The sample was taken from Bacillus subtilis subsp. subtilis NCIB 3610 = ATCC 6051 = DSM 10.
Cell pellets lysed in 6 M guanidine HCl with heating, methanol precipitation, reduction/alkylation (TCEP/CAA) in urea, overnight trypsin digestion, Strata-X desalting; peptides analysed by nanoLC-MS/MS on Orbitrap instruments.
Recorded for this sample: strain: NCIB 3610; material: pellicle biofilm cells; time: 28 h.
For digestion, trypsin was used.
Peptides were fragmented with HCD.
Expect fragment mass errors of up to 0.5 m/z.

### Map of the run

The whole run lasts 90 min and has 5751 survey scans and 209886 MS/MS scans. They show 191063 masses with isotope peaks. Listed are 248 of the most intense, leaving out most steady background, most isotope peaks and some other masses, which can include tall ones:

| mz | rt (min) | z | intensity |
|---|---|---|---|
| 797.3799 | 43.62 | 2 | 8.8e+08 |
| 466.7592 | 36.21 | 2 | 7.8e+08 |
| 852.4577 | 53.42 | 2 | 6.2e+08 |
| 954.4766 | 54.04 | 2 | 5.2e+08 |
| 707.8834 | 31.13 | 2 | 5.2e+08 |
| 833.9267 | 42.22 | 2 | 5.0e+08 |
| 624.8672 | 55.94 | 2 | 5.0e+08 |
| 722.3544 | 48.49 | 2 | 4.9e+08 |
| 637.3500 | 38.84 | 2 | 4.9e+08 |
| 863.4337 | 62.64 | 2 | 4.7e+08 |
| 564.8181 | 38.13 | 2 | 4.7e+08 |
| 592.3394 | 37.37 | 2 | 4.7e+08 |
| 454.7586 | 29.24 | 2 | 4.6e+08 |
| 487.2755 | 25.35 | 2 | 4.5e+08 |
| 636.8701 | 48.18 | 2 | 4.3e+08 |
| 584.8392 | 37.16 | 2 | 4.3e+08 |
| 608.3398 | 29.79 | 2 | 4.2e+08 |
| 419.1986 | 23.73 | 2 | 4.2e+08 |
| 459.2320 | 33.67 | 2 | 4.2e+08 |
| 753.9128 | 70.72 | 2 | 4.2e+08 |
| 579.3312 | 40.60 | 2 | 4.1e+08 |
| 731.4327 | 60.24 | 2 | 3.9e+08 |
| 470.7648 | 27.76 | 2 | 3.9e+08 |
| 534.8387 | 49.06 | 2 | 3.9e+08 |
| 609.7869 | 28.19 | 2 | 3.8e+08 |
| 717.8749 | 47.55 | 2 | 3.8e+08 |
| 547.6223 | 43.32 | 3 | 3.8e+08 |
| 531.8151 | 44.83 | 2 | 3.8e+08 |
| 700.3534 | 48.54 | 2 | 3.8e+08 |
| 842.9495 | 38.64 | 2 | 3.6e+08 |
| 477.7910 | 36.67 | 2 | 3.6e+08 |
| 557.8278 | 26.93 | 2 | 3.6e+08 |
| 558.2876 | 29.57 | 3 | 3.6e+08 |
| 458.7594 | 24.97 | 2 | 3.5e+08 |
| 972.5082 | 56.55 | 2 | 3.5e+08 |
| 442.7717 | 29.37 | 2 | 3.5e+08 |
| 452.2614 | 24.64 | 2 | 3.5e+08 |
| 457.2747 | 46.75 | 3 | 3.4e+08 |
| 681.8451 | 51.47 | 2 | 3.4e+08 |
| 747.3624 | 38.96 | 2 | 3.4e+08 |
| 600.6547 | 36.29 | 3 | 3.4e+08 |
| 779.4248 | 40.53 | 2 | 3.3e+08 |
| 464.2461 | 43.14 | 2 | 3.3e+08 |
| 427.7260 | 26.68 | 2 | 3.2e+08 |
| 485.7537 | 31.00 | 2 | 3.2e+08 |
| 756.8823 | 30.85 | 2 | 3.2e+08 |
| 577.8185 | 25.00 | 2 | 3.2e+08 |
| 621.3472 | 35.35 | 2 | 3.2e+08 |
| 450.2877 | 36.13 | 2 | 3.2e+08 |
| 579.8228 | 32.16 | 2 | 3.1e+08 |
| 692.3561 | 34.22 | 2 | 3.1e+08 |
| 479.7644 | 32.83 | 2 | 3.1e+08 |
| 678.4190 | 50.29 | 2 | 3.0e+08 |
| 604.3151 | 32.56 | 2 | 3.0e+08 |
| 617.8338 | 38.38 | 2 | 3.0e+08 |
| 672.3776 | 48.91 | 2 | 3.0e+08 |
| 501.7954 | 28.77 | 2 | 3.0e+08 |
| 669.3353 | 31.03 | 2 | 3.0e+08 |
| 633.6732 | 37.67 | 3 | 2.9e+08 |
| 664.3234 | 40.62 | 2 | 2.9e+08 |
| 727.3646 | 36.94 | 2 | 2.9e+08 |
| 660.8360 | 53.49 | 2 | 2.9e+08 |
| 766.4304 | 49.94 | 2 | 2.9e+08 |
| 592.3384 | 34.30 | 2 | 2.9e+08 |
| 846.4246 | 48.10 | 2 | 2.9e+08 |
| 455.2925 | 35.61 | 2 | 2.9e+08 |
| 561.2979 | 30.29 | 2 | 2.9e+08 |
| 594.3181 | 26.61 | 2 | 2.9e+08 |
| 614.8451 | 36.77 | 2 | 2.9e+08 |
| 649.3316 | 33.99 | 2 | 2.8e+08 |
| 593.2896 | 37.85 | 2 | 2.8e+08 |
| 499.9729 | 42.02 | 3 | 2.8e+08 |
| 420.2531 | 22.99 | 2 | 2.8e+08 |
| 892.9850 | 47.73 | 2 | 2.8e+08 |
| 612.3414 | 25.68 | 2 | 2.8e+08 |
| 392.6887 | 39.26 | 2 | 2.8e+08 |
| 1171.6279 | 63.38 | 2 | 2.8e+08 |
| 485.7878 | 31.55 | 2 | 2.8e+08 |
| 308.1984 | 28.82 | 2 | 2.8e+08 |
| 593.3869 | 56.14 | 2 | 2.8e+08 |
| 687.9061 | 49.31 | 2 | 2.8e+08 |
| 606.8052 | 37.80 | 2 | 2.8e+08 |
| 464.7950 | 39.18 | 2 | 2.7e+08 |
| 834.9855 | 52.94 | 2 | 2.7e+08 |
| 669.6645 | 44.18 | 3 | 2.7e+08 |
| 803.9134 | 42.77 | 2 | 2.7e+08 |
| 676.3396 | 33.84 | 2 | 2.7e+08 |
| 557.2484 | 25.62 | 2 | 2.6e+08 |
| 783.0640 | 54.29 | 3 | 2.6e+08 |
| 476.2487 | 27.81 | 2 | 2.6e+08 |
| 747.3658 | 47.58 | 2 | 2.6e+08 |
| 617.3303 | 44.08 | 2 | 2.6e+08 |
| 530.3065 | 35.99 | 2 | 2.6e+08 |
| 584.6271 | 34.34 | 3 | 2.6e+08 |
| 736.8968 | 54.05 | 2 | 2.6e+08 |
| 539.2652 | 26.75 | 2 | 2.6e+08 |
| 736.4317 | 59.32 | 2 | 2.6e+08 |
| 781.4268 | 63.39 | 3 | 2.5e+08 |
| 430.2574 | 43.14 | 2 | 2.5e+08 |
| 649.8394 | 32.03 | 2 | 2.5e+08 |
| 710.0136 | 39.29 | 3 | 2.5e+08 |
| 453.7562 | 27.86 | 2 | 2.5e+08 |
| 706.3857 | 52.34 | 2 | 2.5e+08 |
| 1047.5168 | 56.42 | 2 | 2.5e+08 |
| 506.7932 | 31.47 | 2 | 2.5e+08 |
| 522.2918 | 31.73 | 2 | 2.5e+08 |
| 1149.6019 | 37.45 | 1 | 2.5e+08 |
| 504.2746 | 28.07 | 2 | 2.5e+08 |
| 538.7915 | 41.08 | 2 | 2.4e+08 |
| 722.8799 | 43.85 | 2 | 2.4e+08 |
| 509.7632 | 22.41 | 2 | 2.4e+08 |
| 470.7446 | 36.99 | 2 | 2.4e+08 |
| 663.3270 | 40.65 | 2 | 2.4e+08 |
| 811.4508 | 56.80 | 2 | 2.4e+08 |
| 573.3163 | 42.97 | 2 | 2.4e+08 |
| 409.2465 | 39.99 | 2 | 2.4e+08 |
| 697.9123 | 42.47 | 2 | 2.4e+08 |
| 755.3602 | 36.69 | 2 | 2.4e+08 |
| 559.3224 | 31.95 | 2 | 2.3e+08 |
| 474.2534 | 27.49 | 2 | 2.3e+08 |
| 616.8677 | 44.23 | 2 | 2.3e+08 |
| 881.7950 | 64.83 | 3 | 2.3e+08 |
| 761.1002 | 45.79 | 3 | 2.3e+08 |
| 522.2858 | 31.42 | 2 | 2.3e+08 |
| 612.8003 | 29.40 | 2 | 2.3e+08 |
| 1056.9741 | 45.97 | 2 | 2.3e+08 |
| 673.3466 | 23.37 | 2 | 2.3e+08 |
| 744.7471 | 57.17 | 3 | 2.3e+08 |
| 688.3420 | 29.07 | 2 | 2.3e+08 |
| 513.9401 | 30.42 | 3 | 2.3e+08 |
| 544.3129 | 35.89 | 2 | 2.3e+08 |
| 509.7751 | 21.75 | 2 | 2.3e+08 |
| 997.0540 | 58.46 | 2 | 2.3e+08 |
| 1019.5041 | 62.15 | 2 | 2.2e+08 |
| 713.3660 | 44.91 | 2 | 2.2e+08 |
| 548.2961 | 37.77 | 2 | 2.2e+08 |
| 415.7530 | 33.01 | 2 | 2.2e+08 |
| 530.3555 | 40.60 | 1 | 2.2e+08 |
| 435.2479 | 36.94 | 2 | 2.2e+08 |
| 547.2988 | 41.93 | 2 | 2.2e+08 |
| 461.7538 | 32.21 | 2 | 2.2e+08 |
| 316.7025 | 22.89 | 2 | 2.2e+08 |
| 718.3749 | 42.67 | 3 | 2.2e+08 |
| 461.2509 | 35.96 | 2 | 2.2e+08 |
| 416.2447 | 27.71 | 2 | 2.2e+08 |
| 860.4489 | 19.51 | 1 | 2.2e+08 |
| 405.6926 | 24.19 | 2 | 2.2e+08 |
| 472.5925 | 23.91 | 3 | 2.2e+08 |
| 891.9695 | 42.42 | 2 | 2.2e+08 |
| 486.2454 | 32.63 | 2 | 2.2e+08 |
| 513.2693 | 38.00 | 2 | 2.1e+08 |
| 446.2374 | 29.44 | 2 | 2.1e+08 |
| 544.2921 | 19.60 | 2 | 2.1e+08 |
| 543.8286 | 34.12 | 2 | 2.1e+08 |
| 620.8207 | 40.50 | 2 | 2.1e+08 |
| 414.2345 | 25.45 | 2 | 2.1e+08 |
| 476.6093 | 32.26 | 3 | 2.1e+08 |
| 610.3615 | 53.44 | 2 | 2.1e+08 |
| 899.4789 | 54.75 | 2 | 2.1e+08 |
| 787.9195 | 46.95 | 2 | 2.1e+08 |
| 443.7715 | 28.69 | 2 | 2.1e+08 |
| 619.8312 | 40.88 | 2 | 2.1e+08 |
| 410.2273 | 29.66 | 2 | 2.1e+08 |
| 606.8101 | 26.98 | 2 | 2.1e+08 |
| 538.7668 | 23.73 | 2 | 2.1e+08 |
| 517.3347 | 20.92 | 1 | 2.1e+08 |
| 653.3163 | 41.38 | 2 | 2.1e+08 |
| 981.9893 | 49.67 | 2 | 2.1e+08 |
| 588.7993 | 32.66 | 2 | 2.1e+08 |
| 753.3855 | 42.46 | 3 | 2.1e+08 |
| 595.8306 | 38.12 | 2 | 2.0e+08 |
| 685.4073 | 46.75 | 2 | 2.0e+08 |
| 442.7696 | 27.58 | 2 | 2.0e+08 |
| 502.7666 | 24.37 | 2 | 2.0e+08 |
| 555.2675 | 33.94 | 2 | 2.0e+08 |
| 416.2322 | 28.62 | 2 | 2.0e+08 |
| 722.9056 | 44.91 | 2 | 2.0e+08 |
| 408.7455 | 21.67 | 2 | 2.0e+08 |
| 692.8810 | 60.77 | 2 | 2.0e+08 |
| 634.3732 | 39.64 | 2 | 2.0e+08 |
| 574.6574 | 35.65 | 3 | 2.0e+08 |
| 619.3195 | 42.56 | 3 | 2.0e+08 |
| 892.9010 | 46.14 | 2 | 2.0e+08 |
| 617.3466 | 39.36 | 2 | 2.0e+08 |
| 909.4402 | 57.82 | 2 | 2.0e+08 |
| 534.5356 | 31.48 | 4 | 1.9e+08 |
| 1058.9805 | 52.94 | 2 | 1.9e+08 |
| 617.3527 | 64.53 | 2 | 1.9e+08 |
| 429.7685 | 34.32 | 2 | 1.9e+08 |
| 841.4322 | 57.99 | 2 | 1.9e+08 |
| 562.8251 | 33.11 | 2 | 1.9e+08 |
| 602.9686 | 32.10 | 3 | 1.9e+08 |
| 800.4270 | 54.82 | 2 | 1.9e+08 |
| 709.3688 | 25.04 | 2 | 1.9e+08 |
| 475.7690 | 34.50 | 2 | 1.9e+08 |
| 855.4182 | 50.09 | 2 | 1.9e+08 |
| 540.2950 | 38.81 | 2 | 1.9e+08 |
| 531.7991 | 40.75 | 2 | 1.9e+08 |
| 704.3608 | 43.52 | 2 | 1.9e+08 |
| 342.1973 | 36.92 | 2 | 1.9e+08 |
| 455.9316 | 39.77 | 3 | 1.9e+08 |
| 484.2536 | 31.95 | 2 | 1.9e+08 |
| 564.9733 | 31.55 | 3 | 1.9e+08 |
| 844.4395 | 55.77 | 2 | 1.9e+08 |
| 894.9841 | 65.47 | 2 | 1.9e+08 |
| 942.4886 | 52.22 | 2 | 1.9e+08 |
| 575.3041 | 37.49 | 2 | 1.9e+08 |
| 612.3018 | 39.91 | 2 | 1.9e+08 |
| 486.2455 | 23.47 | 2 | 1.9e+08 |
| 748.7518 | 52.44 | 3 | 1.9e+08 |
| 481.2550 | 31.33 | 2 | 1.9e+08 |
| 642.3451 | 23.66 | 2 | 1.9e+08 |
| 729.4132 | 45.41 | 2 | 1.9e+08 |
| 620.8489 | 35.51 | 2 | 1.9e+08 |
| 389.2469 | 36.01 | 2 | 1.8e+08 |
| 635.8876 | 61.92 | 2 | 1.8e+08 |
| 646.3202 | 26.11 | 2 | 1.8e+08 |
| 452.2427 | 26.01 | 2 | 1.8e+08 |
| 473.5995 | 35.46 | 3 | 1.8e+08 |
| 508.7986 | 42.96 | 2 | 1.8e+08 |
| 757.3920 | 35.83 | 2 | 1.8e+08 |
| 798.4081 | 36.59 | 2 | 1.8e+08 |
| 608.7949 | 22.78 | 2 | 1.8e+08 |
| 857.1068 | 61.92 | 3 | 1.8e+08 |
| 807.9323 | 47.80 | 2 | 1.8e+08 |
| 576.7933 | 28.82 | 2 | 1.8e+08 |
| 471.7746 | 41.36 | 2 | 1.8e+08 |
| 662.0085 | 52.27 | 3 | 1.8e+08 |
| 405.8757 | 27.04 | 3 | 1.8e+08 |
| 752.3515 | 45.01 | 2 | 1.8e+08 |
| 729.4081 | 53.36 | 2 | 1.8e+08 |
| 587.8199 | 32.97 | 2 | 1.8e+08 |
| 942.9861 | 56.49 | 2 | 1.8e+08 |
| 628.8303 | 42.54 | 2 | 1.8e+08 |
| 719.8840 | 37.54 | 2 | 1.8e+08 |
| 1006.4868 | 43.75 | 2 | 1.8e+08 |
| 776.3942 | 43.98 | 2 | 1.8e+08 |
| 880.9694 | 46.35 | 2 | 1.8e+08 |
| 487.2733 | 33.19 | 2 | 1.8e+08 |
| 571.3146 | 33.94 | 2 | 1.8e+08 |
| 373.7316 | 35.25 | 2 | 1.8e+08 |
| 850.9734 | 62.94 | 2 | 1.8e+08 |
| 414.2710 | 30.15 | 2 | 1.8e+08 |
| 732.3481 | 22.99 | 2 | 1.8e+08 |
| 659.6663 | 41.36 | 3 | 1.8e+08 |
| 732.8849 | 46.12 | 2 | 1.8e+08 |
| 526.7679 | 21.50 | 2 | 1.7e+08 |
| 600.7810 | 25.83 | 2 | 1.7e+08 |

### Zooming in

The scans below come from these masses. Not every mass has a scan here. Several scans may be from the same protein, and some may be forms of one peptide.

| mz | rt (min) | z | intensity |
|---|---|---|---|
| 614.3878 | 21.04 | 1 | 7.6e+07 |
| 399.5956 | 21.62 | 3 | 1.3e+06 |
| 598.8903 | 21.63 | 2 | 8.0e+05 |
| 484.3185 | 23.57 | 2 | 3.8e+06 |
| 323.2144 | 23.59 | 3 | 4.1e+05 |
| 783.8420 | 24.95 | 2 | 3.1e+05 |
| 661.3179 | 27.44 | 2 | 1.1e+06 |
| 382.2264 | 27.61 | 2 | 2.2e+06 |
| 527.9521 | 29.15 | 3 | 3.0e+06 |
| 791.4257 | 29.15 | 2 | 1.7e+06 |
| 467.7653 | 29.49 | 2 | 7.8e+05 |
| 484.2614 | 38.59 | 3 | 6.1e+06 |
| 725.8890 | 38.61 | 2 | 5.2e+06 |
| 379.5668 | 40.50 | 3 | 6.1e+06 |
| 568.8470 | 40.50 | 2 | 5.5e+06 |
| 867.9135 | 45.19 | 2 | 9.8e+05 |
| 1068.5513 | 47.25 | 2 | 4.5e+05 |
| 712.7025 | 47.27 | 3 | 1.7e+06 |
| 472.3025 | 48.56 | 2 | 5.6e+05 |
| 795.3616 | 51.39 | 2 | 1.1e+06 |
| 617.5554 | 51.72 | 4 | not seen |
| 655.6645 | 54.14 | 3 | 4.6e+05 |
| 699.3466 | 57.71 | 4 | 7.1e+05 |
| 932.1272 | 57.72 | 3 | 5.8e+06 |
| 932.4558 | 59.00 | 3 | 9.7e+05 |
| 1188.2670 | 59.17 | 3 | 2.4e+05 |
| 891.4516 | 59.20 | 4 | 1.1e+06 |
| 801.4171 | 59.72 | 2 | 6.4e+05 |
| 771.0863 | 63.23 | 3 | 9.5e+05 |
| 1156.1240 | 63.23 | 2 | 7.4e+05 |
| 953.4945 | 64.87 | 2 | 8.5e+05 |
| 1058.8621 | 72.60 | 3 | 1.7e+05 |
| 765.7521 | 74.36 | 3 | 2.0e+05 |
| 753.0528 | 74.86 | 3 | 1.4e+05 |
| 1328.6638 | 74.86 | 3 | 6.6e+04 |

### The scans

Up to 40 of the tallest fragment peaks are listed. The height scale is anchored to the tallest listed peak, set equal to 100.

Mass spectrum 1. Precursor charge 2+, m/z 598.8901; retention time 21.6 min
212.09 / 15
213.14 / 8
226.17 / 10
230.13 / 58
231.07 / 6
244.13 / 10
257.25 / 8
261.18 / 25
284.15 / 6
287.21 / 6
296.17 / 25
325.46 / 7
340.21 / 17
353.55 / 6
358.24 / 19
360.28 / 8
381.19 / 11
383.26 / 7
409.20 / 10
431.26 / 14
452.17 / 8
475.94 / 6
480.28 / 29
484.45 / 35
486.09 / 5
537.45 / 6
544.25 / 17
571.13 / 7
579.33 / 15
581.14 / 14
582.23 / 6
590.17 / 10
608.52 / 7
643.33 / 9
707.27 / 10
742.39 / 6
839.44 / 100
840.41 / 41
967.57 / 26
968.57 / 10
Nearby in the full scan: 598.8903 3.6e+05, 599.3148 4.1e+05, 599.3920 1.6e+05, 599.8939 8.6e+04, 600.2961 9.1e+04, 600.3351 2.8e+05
Peaks accounted for:
212.09: b2-H2O+
230.13: b2+
244.13: y2-NH3+
261.18: y2+
340.21: b3-H2O+
358.24: b3+
360.28: y3+
431.26: y4+
484.45: y9++
537.45: b5-NH3+
544.25: y5+
590.17: p-H2O++
643.33: y6+
742.39: y7+
839.44: y8+
840.41: y8+ isotope
967.57: y9+
968.57: y9+ isotope
Likeliest peptide: TKKPVVLAVNK - 99%
Protein: GTPase Der (der, P50743)

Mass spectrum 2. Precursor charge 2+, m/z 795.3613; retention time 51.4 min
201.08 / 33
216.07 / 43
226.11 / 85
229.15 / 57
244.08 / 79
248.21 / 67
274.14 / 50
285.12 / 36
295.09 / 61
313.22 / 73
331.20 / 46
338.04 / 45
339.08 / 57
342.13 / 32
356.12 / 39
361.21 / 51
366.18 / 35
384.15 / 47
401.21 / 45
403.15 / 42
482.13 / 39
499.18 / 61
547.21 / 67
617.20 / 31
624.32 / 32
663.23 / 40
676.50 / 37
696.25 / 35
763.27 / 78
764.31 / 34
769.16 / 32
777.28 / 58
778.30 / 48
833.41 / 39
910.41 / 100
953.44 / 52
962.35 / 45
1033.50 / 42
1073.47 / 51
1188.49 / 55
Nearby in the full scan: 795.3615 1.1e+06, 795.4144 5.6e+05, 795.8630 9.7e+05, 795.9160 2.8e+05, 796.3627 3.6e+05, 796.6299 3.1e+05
Peaks accounted for:
216.07: a2+
244.08: b2+
248.21: y2+
331.20: b3+
361.21: y3+
384.15: b4-H2O+
547.21: y4+
763.27: y6+
764.31: y6+ isotope
910.41: y7+
1073.47: y8+
1188.49: y9+
Likeliest peptide: ENSADYFSEWLTK - 99%
Protein: Methyl-accepting chemotaxis protein McpA (mcpA, P39214)

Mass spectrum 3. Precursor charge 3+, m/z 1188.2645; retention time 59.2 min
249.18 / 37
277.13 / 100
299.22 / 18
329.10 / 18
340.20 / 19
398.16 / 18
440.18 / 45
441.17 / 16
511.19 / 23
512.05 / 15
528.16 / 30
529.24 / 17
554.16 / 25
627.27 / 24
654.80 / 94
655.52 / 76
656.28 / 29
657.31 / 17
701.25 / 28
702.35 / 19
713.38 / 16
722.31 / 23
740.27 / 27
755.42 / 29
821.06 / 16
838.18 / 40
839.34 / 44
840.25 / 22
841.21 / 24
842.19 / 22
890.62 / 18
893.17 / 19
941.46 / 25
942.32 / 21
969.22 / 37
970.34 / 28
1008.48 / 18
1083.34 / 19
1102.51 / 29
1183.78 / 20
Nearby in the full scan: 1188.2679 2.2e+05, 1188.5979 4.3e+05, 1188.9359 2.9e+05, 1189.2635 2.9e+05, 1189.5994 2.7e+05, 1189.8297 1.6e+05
Peaks accounted for:
249.18: a2+
277.13: b2+
440.18: b3+
441.17: b3+ isotope
511.19: b4+
554.16: y4+
654.80: y10++
701.25: y5+
722.31: b6-H2O+
740.27: b6+
838.18: y6+
839.34: b7+
840.25: b7+ isotope
890.62: b16++
969.22: y7+
970.34: y7+ isotope
1008.48: b9-NH3+
Likeliest peptide: IYYATQVSVKPPSFVVFVNDPELMHFSYER - 90%
Protein: GTPase Der (der, P50743)

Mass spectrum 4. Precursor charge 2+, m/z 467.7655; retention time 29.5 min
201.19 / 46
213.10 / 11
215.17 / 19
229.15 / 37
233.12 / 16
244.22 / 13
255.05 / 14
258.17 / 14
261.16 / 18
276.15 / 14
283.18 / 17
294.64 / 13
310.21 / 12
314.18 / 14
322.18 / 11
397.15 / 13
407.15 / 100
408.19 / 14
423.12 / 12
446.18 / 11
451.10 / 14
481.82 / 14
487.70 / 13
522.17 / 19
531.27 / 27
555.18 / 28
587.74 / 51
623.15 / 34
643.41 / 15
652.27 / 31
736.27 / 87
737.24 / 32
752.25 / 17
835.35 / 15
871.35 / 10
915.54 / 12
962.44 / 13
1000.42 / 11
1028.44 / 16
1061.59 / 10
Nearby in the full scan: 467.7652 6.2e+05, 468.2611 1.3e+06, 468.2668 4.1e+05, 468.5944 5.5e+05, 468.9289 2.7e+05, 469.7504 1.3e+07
Peaks accounted for:
310.21: y2+
407.15: y3+
408.19: y3+ isotope
522.17: y4+
623.15: y5+
736.27: y6+
737.24: y6+ isotope
835.35: y7+
Likeliest peptide: VVITDPYK - 99%
Protein: Methyl-accepting chemotaxis protein McpA (mcpA, P39214)

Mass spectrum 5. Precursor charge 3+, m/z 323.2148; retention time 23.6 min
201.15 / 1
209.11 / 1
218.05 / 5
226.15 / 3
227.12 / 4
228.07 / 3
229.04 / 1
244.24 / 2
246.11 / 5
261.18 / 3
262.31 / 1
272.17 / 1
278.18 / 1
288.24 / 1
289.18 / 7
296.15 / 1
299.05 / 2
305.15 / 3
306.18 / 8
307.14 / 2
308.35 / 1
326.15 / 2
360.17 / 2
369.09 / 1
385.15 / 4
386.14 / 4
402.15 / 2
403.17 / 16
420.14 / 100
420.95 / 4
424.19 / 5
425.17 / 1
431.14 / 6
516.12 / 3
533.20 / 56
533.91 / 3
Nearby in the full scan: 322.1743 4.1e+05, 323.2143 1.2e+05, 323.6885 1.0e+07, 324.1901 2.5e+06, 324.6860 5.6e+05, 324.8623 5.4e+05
Peaks accounted for:
226.15: b2+
261.18: y2+
403.17: b8-NH3++
420.14: y8++
424.19: b4+
425.17: b4+ isotope
431.14: y4+
Likeliest peptide: KPVVLAVNK - 99%
Protein: GTPase Der (der, P50743)

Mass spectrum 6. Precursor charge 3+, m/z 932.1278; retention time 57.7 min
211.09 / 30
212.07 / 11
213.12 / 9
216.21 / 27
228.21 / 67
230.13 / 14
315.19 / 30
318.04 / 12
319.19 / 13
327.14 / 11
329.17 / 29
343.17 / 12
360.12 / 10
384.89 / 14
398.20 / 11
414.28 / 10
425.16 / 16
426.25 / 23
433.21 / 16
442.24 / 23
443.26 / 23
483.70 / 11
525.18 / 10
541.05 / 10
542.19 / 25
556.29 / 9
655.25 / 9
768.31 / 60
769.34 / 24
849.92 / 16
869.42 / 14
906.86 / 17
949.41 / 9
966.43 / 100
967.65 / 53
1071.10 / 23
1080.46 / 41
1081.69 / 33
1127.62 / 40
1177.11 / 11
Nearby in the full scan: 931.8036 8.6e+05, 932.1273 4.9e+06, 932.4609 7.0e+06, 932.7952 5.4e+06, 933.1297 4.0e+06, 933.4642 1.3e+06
Peaks accounted for:
211.09: b2-NH3+
228.21: b2+
319.19: y3+
329.17: b3+
384.89: y7++
425.16: b4-H2O+
426.25: b4-NH3+ or y8-H2O++
433.21: y4+
443.26: b4+
483.70: y9++
525.18: b5-NH3+
542.19: b5+
655.25: b6+
768.31: y7+
849.92: y16++
869.42: y8+
949.41: y9-NH3+
966.43: y9+
1080.46: y10+
Likeliest peptide: VQTNVLNDVIMDAVAMNPTPTHNGSR - 99%
Protein: GTPase Der (der, P50743)

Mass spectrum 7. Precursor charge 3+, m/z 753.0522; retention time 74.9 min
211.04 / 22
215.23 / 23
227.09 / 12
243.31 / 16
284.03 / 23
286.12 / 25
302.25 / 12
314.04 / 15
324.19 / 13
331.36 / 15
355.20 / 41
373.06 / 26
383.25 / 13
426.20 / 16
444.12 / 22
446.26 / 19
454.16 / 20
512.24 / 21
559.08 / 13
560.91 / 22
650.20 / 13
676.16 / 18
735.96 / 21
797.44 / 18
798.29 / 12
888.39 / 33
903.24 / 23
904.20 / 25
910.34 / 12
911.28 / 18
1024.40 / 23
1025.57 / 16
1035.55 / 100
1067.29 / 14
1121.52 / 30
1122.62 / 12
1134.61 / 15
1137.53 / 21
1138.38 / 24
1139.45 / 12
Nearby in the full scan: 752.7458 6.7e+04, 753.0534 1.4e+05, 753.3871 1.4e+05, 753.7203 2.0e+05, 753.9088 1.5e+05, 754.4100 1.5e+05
Peaks accounted for:
512.24: y9++
650.20: y6+
797.44: y7+
903.24: b7+
910.34: y8+
1137.53: b9+
Likeliest peptide: DHFQFLDYAPILFMSALTK - 90%
Protein: GTPase Der (der, P50743)

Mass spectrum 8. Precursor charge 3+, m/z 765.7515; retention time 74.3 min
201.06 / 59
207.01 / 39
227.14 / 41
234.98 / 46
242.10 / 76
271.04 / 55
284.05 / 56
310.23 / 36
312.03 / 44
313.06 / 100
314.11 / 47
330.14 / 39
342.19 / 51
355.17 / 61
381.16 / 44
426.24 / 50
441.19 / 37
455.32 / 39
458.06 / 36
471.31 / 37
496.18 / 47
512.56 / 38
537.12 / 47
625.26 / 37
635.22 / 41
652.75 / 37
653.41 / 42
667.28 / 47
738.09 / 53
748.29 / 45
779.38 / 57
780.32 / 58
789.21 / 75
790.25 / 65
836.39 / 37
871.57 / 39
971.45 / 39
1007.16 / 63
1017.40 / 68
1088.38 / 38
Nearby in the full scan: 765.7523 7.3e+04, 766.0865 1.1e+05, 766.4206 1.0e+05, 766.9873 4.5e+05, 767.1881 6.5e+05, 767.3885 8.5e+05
Peaks accounted for:
284.05: b3+
355.17: b4+
381.16: y3+
426.24: b5+
496.18: y4+
625.26: b7+
779.38: y15++
836.39: y16++
871.57: y17++
971.45: y19++
Likeliest peptide: IGIAAQALGIAEAALEHAVDYAK - 90%
Protein: Acyl-CoA dehydrogenase (mmgC, P45857)

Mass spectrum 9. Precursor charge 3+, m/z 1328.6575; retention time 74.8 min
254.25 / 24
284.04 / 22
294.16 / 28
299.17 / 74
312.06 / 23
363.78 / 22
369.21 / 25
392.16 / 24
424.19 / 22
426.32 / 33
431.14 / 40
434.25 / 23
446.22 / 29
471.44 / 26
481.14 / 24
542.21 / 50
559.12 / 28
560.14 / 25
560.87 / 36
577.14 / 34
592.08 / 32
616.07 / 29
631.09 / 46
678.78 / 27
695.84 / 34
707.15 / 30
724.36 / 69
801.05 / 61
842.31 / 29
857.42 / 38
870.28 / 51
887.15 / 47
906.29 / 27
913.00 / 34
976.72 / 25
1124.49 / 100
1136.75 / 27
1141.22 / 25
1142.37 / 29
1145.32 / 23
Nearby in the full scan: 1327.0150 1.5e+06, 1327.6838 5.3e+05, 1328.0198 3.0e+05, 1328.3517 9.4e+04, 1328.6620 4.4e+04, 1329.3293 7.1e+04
Peaks accounted for:
294.16: y2+
299.17: b3+
431.14: y3+
559.12: b5-H2O+
577.14: b5+
631.09: y5+
707.15: b6-NH3+
724.36: b6+
801.05: y7+
870.28: b7-NH3+
887.15: b7+
1124.49: y22++
1136.75: y32+++
1142.37: y10+
Likeliest peptide: ANIYDFYSLGFGEPYPISGTHGLGLGDLLDAVAEHFK - 90%
Protein: GTPase Der (der, P50743)

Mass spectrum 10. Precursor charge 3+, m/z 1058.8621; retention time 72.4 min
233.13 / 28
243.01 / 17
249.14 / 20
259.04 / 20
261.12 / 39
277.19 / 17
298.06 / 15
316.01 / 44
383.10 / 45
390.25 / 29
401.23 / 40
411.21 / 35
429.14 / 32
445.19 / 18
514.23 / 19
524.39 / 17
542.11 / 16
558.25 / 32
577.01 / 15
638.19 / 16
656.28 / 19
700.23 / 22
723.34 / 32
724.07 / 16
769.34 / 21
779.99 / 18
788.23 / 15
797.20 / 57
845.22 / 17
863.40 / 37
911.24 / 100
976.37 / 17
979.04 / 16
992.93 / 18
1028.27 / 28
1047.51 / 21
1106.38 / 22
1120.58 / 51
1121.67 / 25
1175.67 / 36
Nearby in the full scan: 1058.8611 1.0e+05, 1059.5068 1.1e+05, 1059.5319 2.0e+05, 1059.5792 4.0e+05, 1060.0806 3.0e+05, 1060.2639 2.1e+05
Peaks accounted for:
249.14: a2+
259.04: b2-H2O+
277.19: b2+
723.34: b11++
797.20: y7+ or b12++
911.24: b14++
992.93: b15++
1028.27: b16++
1120.58: y10+
1121.67: y10+ isotope
Likeliest peptide: EFEENIRDHFQFLDYAPILFMSALTK - 60%
Protein: GTPase Der (der, P50743), if the peptide is right

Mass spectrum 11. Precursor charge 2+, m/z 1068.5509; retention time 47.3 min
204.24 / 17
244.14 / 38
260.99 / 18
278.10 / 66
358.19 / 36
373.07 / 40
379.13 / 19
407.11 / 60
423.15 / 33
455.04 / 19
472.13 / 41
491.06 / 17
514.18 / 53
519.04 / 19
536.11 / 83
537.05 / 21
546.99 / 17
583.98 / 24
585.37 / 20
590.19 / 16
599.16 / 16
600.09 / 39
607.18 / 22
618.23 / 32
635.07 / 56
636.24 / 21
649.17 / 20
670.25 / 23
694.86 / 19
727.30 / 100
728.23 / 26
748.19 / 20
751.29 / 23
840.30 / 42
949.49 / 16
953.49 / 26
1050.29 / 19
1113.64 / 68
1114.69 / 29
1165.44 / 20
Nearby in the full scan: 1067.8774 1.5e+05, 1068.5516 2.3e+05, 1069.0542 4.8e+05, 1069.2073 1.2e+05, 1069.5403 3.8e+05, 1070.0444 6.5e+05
Peaks accounted for:
204.24: y2+
260.99: b2-NH3+
278.10: b2+
379.13: a3+
407.11: b3+
514.18: y5+
519.04: b4-NH3+
536.11: b4+
537.05: b4+ isotope
607.18: a5+
618.23: b5-NH3+
635.07: b5+
636.24: b5+ isotope
670.25: y6+
694.86: y12++
727.30: y7+
728.23: y7+ isotope
748.19: b6+
751.29: y13++
840.30: y8+
953.49: y9+
1113.64: y10+
1114.69: y10+ isotope
1165.44: b9-H2O+
Likeliest peptide: YNEEVIQFC[+57.0215]LIGRPNVGK - 99%
Protein: GTPase Der (der, P50743)

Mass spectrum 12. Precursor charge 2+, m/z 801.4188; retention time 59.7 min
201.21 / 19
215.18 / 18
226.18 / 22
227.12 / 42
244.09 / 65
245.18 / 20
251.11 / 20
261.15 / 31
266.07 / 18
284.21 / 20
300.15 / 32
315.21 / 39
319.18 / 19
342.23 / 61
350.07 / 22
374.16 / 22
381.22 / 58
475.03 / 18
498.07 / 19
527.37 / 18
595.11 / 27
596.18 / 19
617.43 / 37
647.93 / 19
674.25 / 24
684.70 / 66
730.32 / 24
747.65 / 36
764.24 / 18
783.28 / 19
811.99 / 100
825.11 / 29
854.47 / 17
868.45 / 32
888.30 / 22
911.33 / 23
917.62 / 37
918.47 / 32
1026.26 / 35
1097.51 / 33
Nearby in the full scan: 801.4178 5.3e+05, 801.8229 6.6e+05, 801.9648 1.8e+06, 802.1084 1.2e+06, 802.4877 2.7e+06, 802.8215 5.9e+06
Peaks accounted for:
227.12: b2+
261.15: y2+
342.23: b3+
374.16: y3+
617.43: y6+
764.24: y7+
911.33: y8+
1026.26: y9+
1097.51: y10+
Likeliest peptide: ILDYADFFGSVINK - 99%
Protein: Type II restriction enzyme BsuMI component YdjA (ydjA, O34303)

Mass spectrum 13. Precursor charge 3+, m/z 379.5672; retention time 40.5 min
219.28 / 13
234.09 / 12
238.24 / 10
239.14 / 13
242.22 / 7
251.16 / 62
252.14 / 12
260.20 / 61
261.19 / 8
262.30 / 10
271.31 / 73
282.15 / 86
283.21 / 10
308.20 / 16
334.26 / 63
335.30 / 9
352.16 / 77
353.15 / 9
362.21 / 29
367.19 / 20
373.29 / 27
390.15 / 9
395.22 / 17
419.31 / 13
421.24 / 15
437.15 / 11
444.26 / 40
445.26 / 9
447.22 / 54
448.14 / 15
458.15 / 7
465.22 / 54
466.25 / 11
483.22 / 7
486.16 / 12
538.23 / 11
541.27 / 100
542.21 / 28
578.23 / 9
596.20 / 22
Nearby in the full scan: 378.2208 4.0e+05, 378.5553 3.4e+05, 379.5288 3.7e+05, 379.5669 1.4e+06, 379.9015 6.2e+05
Peaks accounted for:
242.22: y2-H2O+
251.16: b2+
260.20: y2+
271.31: y5++
352.16: b3+
353.15: b3+ isotope
373.29: y3+
444.26: y4+
445.26: y4+ isotope
447.22: b4-H2O+
448.14: b4-H2O+ isotope
465.22: b4+
466.25: b4+ isotope
541.27: y5+
542.21: y5+ isotope
578.23: b5-H2O+
596.20: b5+
Likeliest peptide: IHTLMPAIIK - 99%
Protein: GTPase Der (der, P50743)

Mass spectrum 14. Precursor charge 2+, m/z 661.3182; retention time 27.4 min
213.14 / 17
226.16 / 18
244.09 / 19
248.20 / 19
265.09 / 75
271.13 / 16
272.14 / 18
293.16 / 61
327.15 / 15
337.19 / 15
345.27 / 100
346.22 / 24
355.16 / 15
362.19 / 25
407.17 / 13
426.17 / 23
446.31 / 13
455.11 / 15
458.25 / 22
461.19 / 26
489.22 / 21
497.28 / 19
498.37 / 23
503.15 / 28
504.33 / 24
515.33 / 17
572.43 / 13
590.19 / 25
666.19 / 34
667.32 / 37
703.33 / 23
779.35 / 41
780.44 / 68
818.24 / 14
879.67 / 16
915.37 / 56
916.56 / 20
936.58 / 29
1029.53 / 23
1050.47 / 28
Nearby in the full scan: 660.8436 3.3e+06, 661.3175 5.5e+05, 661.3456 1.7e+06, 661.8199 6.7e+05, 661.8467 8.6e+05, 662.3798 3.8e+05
Peaks accounted for:
248.20: y2+
265.09: a2+
293.16: b2+
362.19: y3+
407.17: b3+
458.25: y8++
461.19: y4+
515.33: y9++
590.19: y5+
703.33: y6+
818.24: y7+
915.37: y8+
916.56: y8+ isotope
1029.53: y9+
Likeliest peptide: YENPDIEVNTK - 99%
Protein: Transcriptional activator protein med (med, O32436)

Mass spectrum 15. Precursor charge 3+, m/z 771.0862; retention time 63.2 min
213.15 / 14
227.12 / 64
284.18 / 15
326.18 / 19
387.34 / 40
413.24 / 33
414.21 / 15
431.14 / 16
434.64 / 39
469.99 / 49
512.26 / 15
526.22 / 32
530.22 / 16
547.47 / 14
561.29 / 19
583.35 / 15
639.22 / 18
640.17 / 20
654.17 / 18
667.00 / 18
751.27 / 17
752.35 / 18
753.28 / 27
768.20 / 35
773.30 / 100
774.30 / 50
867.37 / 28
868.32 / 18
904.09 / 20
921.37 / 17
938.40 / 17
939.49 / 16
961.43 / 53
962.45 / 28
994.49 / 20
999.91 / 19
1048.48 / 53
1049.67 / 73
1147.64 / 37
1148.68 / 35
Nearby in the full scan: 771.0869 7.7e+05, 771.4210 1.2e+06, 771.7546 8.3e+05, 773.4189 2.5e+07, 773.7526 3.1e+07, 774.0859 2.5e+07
Peaks accounted for:
227.12: b2+
387.34: y7++
431.14: y4-NH3+
547.47: b10++
561.29: y5+
639.22: b5+
667.00: b13-H2O++
752.35: b6+
773.30: y7+
774.30: y7+ isotope
867.37: b17-H2O++ or b17-NH3++
921.37: y18-NH3++ or y18-H2O++
961.43: y9+
962.45: y9+ isotope
994.49: b9+ or y19++
1048.48: y10+
1147.64: y11+
Likeliest peptide: ILPEWLGANVAVSGMPDLTSLK - 90%
Protein: Putative metal-sulfur cluster biosynthesis proteins YuaD (yuaD, O32079)

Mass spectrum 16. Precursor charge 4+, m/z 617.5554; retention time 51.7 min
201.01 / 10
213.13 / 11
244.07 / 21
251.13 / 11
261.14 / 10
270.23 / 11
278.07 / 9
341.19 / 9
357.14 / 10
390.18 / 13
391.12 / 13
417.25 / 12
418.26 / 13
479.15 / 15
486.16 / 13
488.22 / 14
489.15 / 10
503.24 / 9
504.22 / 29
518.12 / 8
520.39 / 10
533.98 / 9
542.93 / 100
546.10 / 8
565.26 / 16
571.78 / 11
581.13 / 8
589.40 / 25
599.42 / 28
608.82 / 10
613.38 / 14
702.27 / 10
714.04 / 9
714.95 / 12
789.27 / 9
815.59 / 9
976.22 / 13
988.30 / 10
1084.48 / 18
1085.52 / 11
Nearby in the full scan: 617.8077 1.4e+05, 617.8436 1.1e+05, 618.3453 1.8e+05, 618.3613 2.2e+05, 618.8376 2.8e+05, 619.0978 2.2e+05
Peaks accounted for:
357.14: b3-H2O+ or b6-H2O++
418.26: y4+
486.16: b4-NH3+
503.24: b4+
542.93: y10++
565.26: y5+
599.42: y11++
613.38: p-H2O++++
702.27: y6+
815.59: y7+
1084.48: y10+
1085.52: y10+ isotope
Likeliest peptide: QMDKLDFDYGGIPGDLHFGLTK - 90%
Protein: Putative metal-sulfur cluster biosynthesis proteins YuaD (yuaD, O32079)

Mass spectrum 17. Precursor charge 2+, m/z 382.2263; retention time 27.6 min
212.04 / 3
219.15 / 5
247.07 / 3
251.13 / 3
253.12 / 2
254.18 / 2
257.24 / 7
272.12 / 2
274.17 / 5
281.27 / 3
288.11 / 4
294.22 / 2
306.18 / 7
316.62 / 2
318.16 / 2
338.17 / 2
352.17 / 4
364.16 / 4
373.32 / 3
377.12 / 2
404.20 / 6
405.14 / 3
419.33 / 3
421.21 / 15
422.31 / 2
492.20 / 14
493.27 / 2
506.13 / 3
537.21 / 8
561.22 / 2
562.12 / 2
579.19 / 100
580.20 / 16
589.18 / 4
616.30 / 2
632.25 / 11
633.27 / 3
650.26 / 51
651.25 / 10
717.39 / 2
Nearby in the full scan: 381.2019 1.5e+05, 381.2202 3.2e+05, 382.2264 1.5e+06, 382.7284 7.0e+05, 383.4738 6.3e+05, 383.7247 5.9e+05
Peaks accounted for:
272.12: b3+
274.17: y2+
404.20: y3-NH3+
421.21: y3+
422.31: y3+ isotope
492.20: y4+
493.27: y4+ isotope
579.19: y5+
580.20: y5+ isotope
589.18: b6+
632.25: y6-H2O+
650.26: y6+
651.25: y6+ isotope
Likeliest peptide: LASAFVR - 99%
Protein: Putative metal-sulfur cluster biosynthesis proteins YuaD (yuaD, O32079)

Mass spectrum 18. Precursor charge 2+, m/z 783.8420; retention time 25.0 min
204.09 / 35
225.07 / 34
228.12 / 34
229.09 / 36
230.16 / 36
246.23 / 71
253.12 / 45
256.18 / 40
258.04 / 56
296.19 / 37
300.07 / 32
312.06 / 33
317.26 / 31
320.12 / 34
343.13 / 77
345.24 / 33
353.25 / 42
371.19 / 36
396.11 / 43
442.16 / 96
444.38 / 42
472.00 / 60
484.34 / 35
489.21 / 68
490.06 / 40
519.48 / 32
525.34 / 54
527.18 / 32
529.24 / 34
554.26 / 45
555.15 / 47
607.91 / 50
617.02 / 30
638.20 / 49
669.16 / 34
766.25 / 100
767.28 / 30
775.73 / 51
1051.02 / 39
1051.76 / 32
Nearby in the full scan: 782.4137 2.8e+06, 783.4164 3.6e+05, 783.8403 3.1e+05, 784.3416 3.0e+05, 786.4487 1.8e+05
Peaks accounted for:
228.12: y2-H2O+
246.23: y2+
317.26: y3+
519.48: y5+
Likeliest peptide: YTDHWDDDTTAVK - 50%
Protein: Transcriptional activator protein med (med, O32436), if the peptide is right

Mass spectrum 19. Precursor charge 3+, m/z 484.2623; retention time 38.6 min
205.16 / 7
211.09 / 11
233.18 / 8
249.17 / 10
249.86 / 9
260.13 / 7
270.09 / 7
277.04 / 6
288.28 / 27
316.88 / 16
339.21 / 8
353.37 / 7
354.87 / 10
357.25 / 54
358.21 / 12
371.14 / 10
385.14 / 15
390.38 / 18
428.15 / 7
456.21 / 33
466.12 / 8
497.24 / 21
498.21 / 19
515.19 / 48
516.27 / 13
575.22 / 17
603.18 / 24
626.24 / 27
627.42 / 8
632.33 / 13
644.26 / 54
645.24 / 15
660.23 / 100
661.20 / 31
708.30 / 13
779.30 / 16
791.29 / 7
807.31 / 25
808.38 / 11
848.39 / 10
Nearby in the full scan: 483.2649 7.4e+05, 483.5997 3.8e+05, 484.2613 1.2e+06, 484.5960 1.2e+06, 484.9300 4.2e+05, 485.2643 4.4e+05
Peaks accounted for:
260.13: y2+
270.09: b2+
339.21: y3-H2O+
357.25: y3+
358.21: y3+ isotope
385.14: b3+
428.15: a4+
456.21: b4+
497.24: b9++ or y5-H2O+
515.19: y5+
516.27: y5+ isotope
575.22: a5+
603.18: b5+
626.24: y6-H2O+
627.42: y6-H2O+ isotope
644.26: y6+
645.24: y6+ isotope
660.23: b6+
661.20: b6+ isotope
791.29: y7+
807.31: b7+
808.38: b7+ isotope
848.39: y8+
Likeliest peptide: IRDAFGFEGTPIK - 99%
Protein: GTPase Der (der, P50743)

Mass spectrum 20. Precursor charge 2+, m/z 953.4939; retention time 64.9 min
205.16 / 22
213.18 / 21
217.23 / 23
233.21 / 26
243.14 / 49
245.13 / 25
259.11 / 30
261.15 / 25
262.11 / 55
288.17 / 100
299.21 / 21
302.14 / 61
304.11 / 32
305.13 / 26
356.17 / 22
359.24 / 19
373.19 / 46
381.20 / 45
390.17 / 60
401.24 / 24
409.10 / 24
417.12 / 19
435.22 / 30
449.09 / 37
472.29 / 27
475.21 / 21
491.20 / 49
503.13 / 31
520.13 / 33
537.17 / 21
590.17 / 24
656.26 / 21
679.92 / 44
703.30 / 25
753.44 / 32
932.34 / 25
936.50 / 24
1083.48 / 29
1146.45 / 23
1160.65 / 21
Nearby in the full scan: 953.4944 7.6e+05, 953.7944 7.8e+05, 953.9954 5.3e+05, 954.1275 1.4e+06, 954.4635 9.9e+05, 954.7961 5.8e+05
Peaks accounted for:
288.17: b3+
373.19: a4+
401.24: b4+
491.20: y4+
590.17: y5+
679.92: y12++
703.30: y6+
753.44: y13++
932.34: y8+
1146.45: y10+
Likeliest peptide: VGMLFPDTINDLVWGTK - 99%
Protein: Transcriptional activator protein med (med, O32436)

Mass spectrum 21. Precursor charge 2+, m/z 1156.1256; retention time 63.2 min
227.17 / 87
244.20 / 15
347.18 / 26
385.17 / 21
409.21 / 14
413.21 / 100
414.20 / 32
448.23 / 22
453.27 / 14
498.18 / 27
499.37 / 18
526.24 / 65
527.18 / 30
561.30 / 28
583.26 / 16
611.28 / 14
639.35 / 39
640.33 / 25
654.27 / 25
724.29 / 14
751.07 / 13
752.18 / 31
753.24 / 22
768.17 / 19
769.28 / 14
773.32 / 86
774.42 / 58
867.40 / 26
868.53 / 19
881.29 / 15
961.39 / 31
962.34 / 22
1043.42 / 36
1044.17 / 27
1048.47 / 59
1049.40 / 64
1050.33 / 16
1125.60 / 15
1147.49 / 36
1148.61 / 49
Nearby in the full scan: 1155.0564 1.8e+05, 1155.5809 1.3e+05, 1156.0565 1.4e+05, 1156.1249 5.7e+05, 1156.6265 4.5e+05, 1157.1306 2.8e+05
The same neutral mass as scan 15, in a different charge state and at about the same time. Shared peaks include scan 15's b2+, b5+, y5+, y7+, y9+ and y10+.
Peaks accounted for:
227.17: b2+
347.18: y3+
448.23: y4+
453.27: b4+
561.30: y5+
611.28: a5+
639.35: b5+
724.29: a6+
752.18: y15++ or b6+
773.32: y7+
961.39: y9+
962.34: y9+ isotope
1043.42: y20++
1048.47: y10+
Likeliest peptide: ILPEWLGANVAVSGMPDLTSLK - 99%
Protein: Putative metal-sulfur cluster biosynthesis proteins YuaD (yuaD, O32079)

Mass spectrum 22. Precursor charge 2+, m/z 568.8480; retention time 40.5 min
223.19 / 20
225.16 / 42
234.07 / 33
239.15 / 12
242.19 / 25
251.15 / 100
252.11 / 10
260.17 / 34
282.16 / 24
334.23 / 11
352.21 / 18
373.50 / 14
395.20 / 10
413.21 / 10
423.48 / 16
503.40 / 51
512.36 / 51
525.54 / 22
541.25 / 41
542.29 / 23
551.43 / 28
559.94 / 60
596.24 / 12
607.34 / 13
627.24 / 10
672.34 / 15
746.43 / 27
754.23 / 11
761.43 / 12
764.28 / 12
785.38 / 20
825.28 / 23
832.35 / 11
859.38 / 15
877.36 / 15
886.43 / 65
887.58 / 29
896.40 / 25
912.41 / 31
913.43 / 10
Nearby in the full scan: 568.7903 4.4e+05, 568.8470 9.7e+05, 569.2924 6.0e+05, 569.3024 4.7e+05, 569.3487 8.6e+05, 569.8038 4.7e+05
The same neutral mass as scan 13, in a different charge state and at about the same time. The peaks in common include that scan's b2+, b3+, b5+, y2+ and y5+.
Peaks accounted for:
223.19: a2+
242.19: y2-H2O+
251.15: b2+
260.17: y2+
352.21: b3+
512.36: y9++
541.25: y5+
559.94: p-H2O++
596.24: b5+
672.34: y6+
764.28: b7+
785.38: y7+
859.38: b8-H2O+
877.36: b8+
886.43: y8+
887.58: y8+ isotope
Likeliest peptide: IHTLMPAIIK - 99%
Protein: GTPase Der (der, P50743)

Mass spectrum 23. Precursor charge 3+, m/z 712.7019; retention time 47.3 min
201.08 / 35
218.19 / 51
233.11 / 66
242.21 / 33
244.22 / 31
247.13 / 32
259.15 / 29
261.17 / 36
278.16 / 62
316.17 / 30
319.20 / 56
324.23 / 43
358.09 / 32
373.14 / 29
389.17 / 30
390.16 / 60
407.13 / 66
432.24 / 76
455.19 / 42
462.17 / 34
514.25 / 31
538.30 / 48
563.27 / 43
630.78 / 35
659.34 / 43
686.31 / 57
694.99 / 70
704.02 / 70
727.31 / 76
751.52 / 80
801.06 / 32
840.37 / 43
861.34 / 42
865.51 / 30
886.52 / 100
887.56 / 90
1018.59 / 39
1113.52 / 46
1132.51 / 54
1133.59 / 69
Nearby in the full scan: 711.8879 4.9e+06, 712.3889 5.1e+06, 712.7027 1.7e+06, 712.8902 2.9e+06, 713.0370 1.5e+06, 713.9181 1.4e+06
The same neutral mass as scan 11, at another charge and at about the same time. Recurring here: scan 11's b2+, b3+, y5+, y7+, y8+, y10+, y12++ and y13++.
Peaks accounted for:
278.16: b2+
389.17: b3-H2O+
407.13: b3+
514.25: y5+
630.78: y11++
694.99: y12++
727.31: y7+
751.52: y13++
801.06: y14++
840.37: y8+
865.51: y15++
1113.52: y10+
Likeliest peptide: YNEEVIQFC[+57.0215]LIGRPNVGK - 99%
Protein: GTPase Der (der, P50743)

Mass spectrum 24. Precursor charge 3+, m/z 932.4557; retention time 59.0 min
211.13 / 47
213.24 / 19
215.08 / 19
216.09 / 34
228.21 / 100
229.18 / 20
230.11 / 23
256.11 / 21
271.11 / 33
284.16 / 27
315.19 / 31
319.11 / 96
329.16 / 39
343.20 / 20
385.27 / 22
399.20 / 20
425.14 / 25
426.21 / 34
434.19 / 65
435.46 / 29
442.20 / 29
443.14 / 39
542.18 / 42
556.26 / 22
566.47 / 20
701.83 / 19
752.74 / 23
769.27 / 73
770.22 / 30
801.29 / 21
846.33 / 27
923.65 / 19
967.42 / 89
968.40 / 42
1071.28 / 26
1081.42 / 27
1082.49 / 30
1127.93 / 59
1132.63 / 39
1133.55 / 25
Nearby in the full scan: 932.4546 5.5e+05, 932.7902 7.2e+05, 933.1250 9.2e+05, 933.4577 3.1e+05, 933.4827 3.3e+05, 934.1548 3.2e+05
Compared with scan 6, the neutral mass is about 0.98 Da heavier. Recurring here: scan 6's b2+, b3+, b4+, b5+ and y3+.
Peaks accounted for:
228.21: b2+
319.11: y3+
329.16: b3+
385.27: y7++ or b7++
425.14: b4-H2O+
434.19: y4+
443.14: b4+
542.18: b5+
769.27: y7+
770.22: y7+ isotope
967.42: y9+
968.40: y9+ isotope
1071.28: y20++
1081.42: y10+
1127.93: y21++
Likeliest peptide: VQTNVLNDVIMDAVAMNPTPTHN[+0.9840]GSR - 90%
Protein: GTPase Der (der, P50743)

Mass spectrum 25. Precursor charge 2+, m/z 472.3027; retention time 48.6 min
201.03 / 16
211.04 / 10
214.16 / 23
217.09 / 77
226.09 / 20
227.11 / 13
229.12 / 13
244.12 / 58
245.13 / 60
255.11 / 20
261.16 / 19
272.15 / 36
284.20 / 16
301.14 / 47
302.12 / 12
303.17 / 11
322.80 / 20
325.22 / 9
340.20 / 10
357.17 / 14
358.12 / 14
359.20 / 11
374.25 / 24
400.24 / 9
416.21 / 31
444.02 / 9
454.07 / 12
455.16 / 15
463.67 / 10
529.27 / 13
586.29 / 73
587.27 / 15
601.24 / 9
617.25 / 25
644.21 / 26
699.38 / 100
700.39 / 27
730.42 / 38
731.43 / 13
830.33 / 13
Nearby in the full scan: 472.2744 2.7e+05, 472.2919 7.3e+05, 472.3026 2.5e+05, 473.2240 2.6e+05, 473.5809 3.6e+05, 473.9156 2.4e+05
Peaks accounted for:
214.16: b2+
226.09: y2-H2O+
244.12: y2+
340.20: y3-NH3+
357.17: y3+
617.25: y5+
730.42: y6+
731.43: y6+ isotope
Likeliest peptide: NVIFILPK - 99%
Protein: Type II restriction enzyme BsuMI component YdjA (ydjA, O34303)

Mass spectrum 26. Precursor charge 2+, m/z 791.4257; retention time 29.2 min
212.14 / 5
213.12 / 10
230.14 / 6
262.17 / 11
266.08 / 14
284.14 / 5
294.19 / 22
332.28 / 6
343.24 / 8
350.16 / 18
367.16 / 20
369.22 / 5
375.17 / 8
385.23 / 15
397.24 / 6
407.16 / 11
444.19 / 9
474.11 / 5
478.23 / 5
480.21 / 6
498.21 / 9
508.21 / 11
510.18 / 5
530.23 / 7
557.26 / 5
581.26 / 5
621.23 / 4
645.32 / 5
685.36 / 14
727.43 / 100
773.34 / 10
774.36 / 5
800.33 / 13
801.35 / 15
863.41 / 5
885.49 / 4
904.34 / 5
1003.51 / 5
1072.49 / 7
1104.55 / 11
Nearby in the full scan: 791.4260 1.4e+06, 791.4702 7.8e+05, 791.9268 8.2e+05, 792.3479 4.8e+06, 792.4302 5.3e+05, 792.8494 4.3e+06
Peaks accounted for:
213.12: b2+
262.17: y2+
332.28: b3-H2O+
350.16: b3+
375.17: y3+
474.11: y4+
478.23: b4+
498.21: b9++
685.36: y12++
863.41: b8+
904.34: y8+
1003.51: y9+
1104.55: y10+
Likeliest peptide: LVHQTVGQMNVIDK - 99%
Protein: Methyl-accepting chemotaxis protein McpA (mcpA, P39214)

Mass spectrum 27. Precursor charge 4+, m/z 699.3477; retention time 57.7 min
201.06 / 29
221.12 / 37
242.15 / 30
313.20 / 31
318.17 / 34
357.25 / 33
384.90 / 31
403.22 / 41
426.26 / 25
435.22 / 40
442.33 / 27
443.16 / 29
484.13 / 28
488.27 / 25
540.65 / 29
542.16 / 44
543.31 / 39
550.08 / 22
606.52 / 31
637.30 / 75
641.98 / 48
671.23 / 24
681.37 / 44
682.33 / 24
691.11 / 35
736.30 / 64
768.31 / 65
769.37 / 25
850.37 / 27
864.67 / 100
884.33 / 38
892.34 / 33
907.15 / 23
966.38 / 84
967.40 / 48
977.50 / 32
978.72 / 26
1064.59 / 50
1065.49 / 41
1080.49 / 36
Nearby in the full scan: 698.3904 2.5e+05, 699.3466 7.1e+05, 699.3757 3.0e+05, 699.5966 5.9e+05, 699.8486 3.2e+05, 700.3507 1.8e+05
The same neutral mass as scan 6, at another charge and at about the same time. Shared peaks include scan 6's b4+, b5+, y7+, y9+ and y10+.
Peaks accounted for:
426.26: b4-NH3+ or y8-H2O++
435.22: y8++
443.16: b4+
540.65: y10++
542.16: b5+
637.30: b6-H2O+
671.23: y6+
691.11: y13++
768.31: y7+
850.37: y16++ or y24-H2O+++
884.33: b8+
966.38: y9+
967.40: y9+ isotope
1080.49: y10+
Likeliest peptide: VQTNVLNDVIMDAVAMNPTPTHNGSR - 99%
Protein: GTPase Der (der, P50743)

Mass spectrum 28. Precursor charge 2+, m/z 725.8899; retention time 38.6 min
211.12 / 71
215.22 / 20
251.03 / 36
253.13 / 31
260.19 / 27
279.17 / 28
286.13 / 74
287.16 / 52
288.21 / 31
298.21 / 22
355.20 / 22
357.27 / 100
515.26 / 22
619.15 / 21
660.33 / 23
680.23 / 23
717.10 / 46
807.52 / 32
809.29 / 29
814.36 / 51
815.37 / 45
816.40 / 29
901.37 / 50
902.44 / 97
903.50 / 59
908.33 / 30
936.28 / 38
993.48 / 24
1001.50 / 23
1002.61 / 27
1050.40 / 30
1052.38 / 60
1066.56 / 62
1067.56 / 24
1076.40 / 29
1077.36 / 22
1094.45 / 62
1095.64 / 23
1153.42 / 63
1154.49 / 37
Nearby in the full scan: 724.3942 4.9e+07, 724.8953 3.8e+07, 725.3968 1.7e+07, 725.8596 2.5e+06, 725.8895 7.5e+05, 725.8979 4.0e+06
Same neutral mass as scan 19, at another charge and at about the same time. Shared peaks include that scan's b6+, b7+, y2+ and y5+.
Peaks accounted for:
253.13: b2-NH3+
260.19: y2+
357.27: y3+ or a3+
515.26: y5+
660.33: b6+
717.10: p-H2O++
807.52: b7+
936.28: b8+
993.48: b9+
1066.56: y10+
1067.56: y10+ isotope
1076.40: b10-H2O+
1077.36: b10-H2O+ isotope
1094.45: b10+
1095.64: b10+ isotope
Likeliest peptide: IRDAFGFEGTPIK - 99%
Protein: GTPase Der (der, P50743)

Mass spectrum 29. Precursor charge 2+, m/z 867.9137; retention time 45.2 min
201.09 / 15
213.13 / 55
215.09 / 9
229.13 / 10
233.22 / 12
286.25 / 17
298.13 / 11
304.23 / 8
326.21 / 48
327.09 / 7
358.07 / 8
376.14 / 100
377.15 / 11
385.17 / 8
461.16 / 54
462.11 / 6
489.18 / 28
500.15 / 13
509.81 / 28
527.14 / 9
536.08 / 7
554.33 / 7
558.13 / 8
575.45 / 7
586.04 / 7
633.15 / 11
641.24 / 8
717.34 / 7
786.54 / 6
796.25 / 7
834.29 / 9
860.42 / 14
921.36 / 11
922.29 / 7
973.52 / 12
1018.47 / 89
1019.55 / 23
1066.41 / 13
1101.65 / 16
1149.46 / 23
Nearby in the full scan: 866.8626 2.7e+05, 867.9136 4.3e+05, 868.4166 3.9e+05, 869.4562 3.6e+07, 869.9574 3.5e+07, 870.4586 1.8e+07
Peaks accounted for:
304.23: y2+
358.07: b3-H2O+
376.14: b3+
377.15: b3+ isotope
385.17: y3-H2O+
461.16: y8++ or a4+
489.18: b4+
500.15: y4+
509.81: y9++
558.13: a5+
575.45: y10++
717.34: b6+
786.54: y14++
796.25: b7-H2O+
834.29: y7+
921.36: y8+
922.29: y8+ isotope
1018.47: y9+
1019.55: y9+ isotope
1149.46: y10+
Likeliest peptide: YPDLPMPSGYNPVER - 99%
Protein: Methyl-accepting chemotaxis protein McpA (mcpA, P39214)

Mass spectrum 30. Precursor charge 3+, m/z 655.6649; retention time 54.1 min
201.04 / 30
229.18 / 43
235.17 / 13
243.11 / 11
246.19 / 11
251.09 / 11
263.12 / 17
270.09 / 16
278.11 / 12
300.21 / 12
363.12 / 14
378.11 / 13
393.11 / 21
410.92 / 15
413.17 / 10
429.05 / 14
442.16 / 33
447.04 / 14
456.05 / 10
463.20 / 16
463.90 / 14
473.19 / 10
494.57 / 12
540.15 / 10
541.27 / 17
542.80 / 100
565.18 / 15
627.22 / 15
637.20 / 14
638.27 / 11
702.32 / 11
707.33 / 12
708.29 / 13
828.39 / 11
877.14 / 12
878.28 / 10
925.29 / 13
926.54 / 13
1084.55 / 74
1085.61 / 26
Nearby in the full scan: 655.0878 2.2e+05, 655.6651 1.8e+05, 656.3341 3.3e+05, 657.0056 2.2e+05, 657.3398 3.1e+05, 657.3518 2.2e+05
Against scan 16, the neutral mass is about 502.22 Da lighter. Recurring here: that scan's y5+, y6+, y10+ and y10++.
Peaks accounted for:
201.04: a2+
229.18: b2+
463.20: a4+
473.19: b4-H2O+
494.57: y9++
542.80: y10++
565.18: y5+
702.32: y6+
926.54: y17++
1084.55: y10+
1085.61: y10+ isotope
Likeliest peptide: LDFDYGGIPGDLHFGLTK - 90%
Protein: Putative metal-sulfur cluster biosynthesis proteins YuaD (yuaD, O32079)

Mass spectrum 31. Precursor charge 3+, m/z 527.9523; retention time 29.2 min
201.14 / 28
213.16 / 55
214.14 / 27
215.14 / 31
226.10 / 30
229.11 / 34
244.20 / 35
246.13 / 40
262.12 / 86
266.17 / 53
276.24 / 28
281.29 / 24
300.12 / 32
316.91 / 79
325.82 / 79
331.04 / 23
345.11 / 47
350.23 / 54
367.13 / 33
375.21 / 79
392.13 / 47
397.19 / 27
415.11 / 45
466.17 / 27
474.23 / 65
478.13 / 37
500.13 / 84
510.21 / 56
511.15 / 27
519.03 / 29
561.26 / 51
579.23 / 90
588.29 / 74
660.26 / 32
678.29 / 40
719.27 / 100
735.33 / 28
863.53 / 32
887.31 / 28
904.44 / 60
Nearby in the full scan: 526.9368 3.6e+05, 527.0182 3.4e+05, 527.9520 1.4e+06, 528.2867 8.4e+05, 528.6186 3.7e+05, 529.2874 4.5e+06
The same neutral mass as scan 26, at another charge and at about the same time. Recurring here: scan 26's b2+, b3+, b8+, y2+, y3+, y4+ and y8+.
Peaks accounted for:
213.16: b2+
262.12: y2+
281.29: b5-H2O++
350.23: b3+
375.21: y3+
474.23: y4+
561.26: b5-H2O+
579.23: b5+
588.29: y5+
678.29: b6+
719.27: y6+
735.33: b7+
863.53: b8+
887.31: y8-NH3+
904.44: y8+
Likeliest peptide: LVHQTVGQMNVIDK - 99%
Protein: Methyl-accepting chemotaxis protein McpA (mcpA, P39214)

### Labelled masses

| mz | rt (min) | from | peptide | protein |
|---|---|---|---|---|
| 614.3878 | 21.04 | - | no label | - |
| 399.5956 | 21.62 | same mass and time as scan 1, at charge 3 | TKKPVVLAVNK | der |
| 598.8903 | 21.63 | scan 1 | TKKPVVLAVNK | der |
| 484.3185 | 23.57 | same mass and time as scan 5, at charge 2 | KPVVLAVNK | der |
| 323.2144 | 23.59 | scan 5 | KPVVLAVNK | der |
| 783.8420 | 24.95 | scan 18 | YTDHWDDDTTAVK (uncertain) | med, if the peptide is right |
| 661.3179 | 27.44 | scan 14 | YENPDIEVNTK | med |
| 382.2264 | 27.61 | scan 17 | LASAFVR | yuaD |
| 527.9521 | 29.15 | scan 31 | LVHQTVGQMNVIDK | mcpA |
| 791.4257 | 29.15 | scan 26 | LVHQTVGQMNVIDK | mcpA |
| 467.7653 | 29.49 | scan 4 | VVITDPYK | mcpA |
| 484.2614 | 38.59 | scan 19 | IRDAFGFEGTPIK | der |
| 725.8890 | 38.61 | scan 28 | IRDAFGFEGTPIK | der |
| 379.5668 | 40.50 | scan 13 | IHTLMPAIIK | der |
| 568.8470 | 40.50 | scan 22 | IHTLMPAIIK | der |
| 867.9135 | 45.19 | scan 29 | YPDLPMPSGYNPVER | mcpA |
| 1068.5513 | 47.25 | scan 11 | YNEEVIQFC[+57.0215]LIGRPNVGK | der |
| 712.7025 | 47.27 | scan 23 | YNEEVIQFC[+57.0215]LIGRPNVGK | der |
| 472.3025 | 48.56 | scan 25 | NVIFILPK | ydjA |
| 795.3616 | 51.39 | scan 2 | ENSADYFSEWLTK | mcpA |
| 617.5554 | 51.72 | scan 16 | QMDKLDFDYGGIPGDLHFGLTK | yuaD |
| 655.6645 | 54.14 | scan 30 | LDFDYGGIPGDLHFGLTK | yuaD |
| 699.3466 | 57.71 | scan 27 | VQTNVLNDVIMDAVAMNPTPTHNGSR | der |
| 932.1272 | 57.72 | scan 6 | VQTNVLNDVIMDAVAMNPTPTHNGSR | der |
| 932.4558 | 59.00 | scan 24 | VQTNVLNDVIMDAVAMNPTPTHN[+0.9840]GSR | der |
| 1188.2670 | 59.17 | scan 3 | IYYATQVSVKPPSFVVFVNDPELMHFSYER | der |
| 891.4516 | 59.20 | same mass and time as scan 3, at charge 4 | IYYATQVSVKPPSFVVFVNDPELMHFSYER | der |
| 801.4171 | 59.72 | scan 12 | ILDYADFFGSVINK | ydjA |
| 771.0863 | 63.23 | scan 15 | ILPEWLGANVAVSGMPDLTSLK | yuaD |
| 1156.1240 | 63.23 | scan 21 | ILPEWLGANVAVSGMPDLTSLK | yuaD |
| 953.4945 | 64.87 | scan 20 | VGMLFPDTINDLVWGTK | med |
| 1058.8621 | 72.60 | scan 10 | EFEENIRDHFQFLDYAPILFMSALTK (uncertain) | der, if the peptide is right |
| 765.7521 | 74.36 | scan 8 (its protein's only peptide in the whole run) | IGIAAQALGIAEAALEHAVDYAK | mmgC (rests on one peptide) |
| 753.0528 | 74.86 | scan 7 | DHFQFLDYAPILFMSALTK | der |
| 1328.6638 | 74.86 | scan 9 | ANIYDFYSLGFGEPYPISGTHGLGLGDLLDAVAEHFK | der |

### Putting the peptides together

- Scans 1, 3, 5, 6, 7, 9, 11, 13, 19, 22, 23, 24, 27 and 28: 9 peptides of GTPase Der (der, P50743). These scans cover residues 110-120, 128-164, 171-188, 315-333, 336-345, 354-379, 382-411 and 417-429 of its 436 residues. Scan 10 may belong here too.
- Scans 2, 4, 26, 29 and 31: 4 peptides of Methyl-accepting chemotaxis protein McpA (mcpA, P39214). These scans cover residues 71-83, 123-137, 150-157 and 444-457 of its 661 residues.
- Scans 12 and 25: 2 peptides of Type II restriction enzyme BsuMI component YdjA (ydjA, O34303). These scans cover residues 57-64 and 215-228 of its 465 residues.
- Scans 14 and 20: 2 peptides of Transcriptional activator protein med (med, O32436). These scans cover residues 30-46 and 172-182 of its 317 residues. Scan 18 may belong here too.
- Scans 15, 16, 17, 21 and 30: 4 peptides of Putative metal-sulfur cluster biosynthesis proteins YuaD (yuaD, O32079). These scans cover residues 24-45, 86-107 and 146-152 of its 192 residues.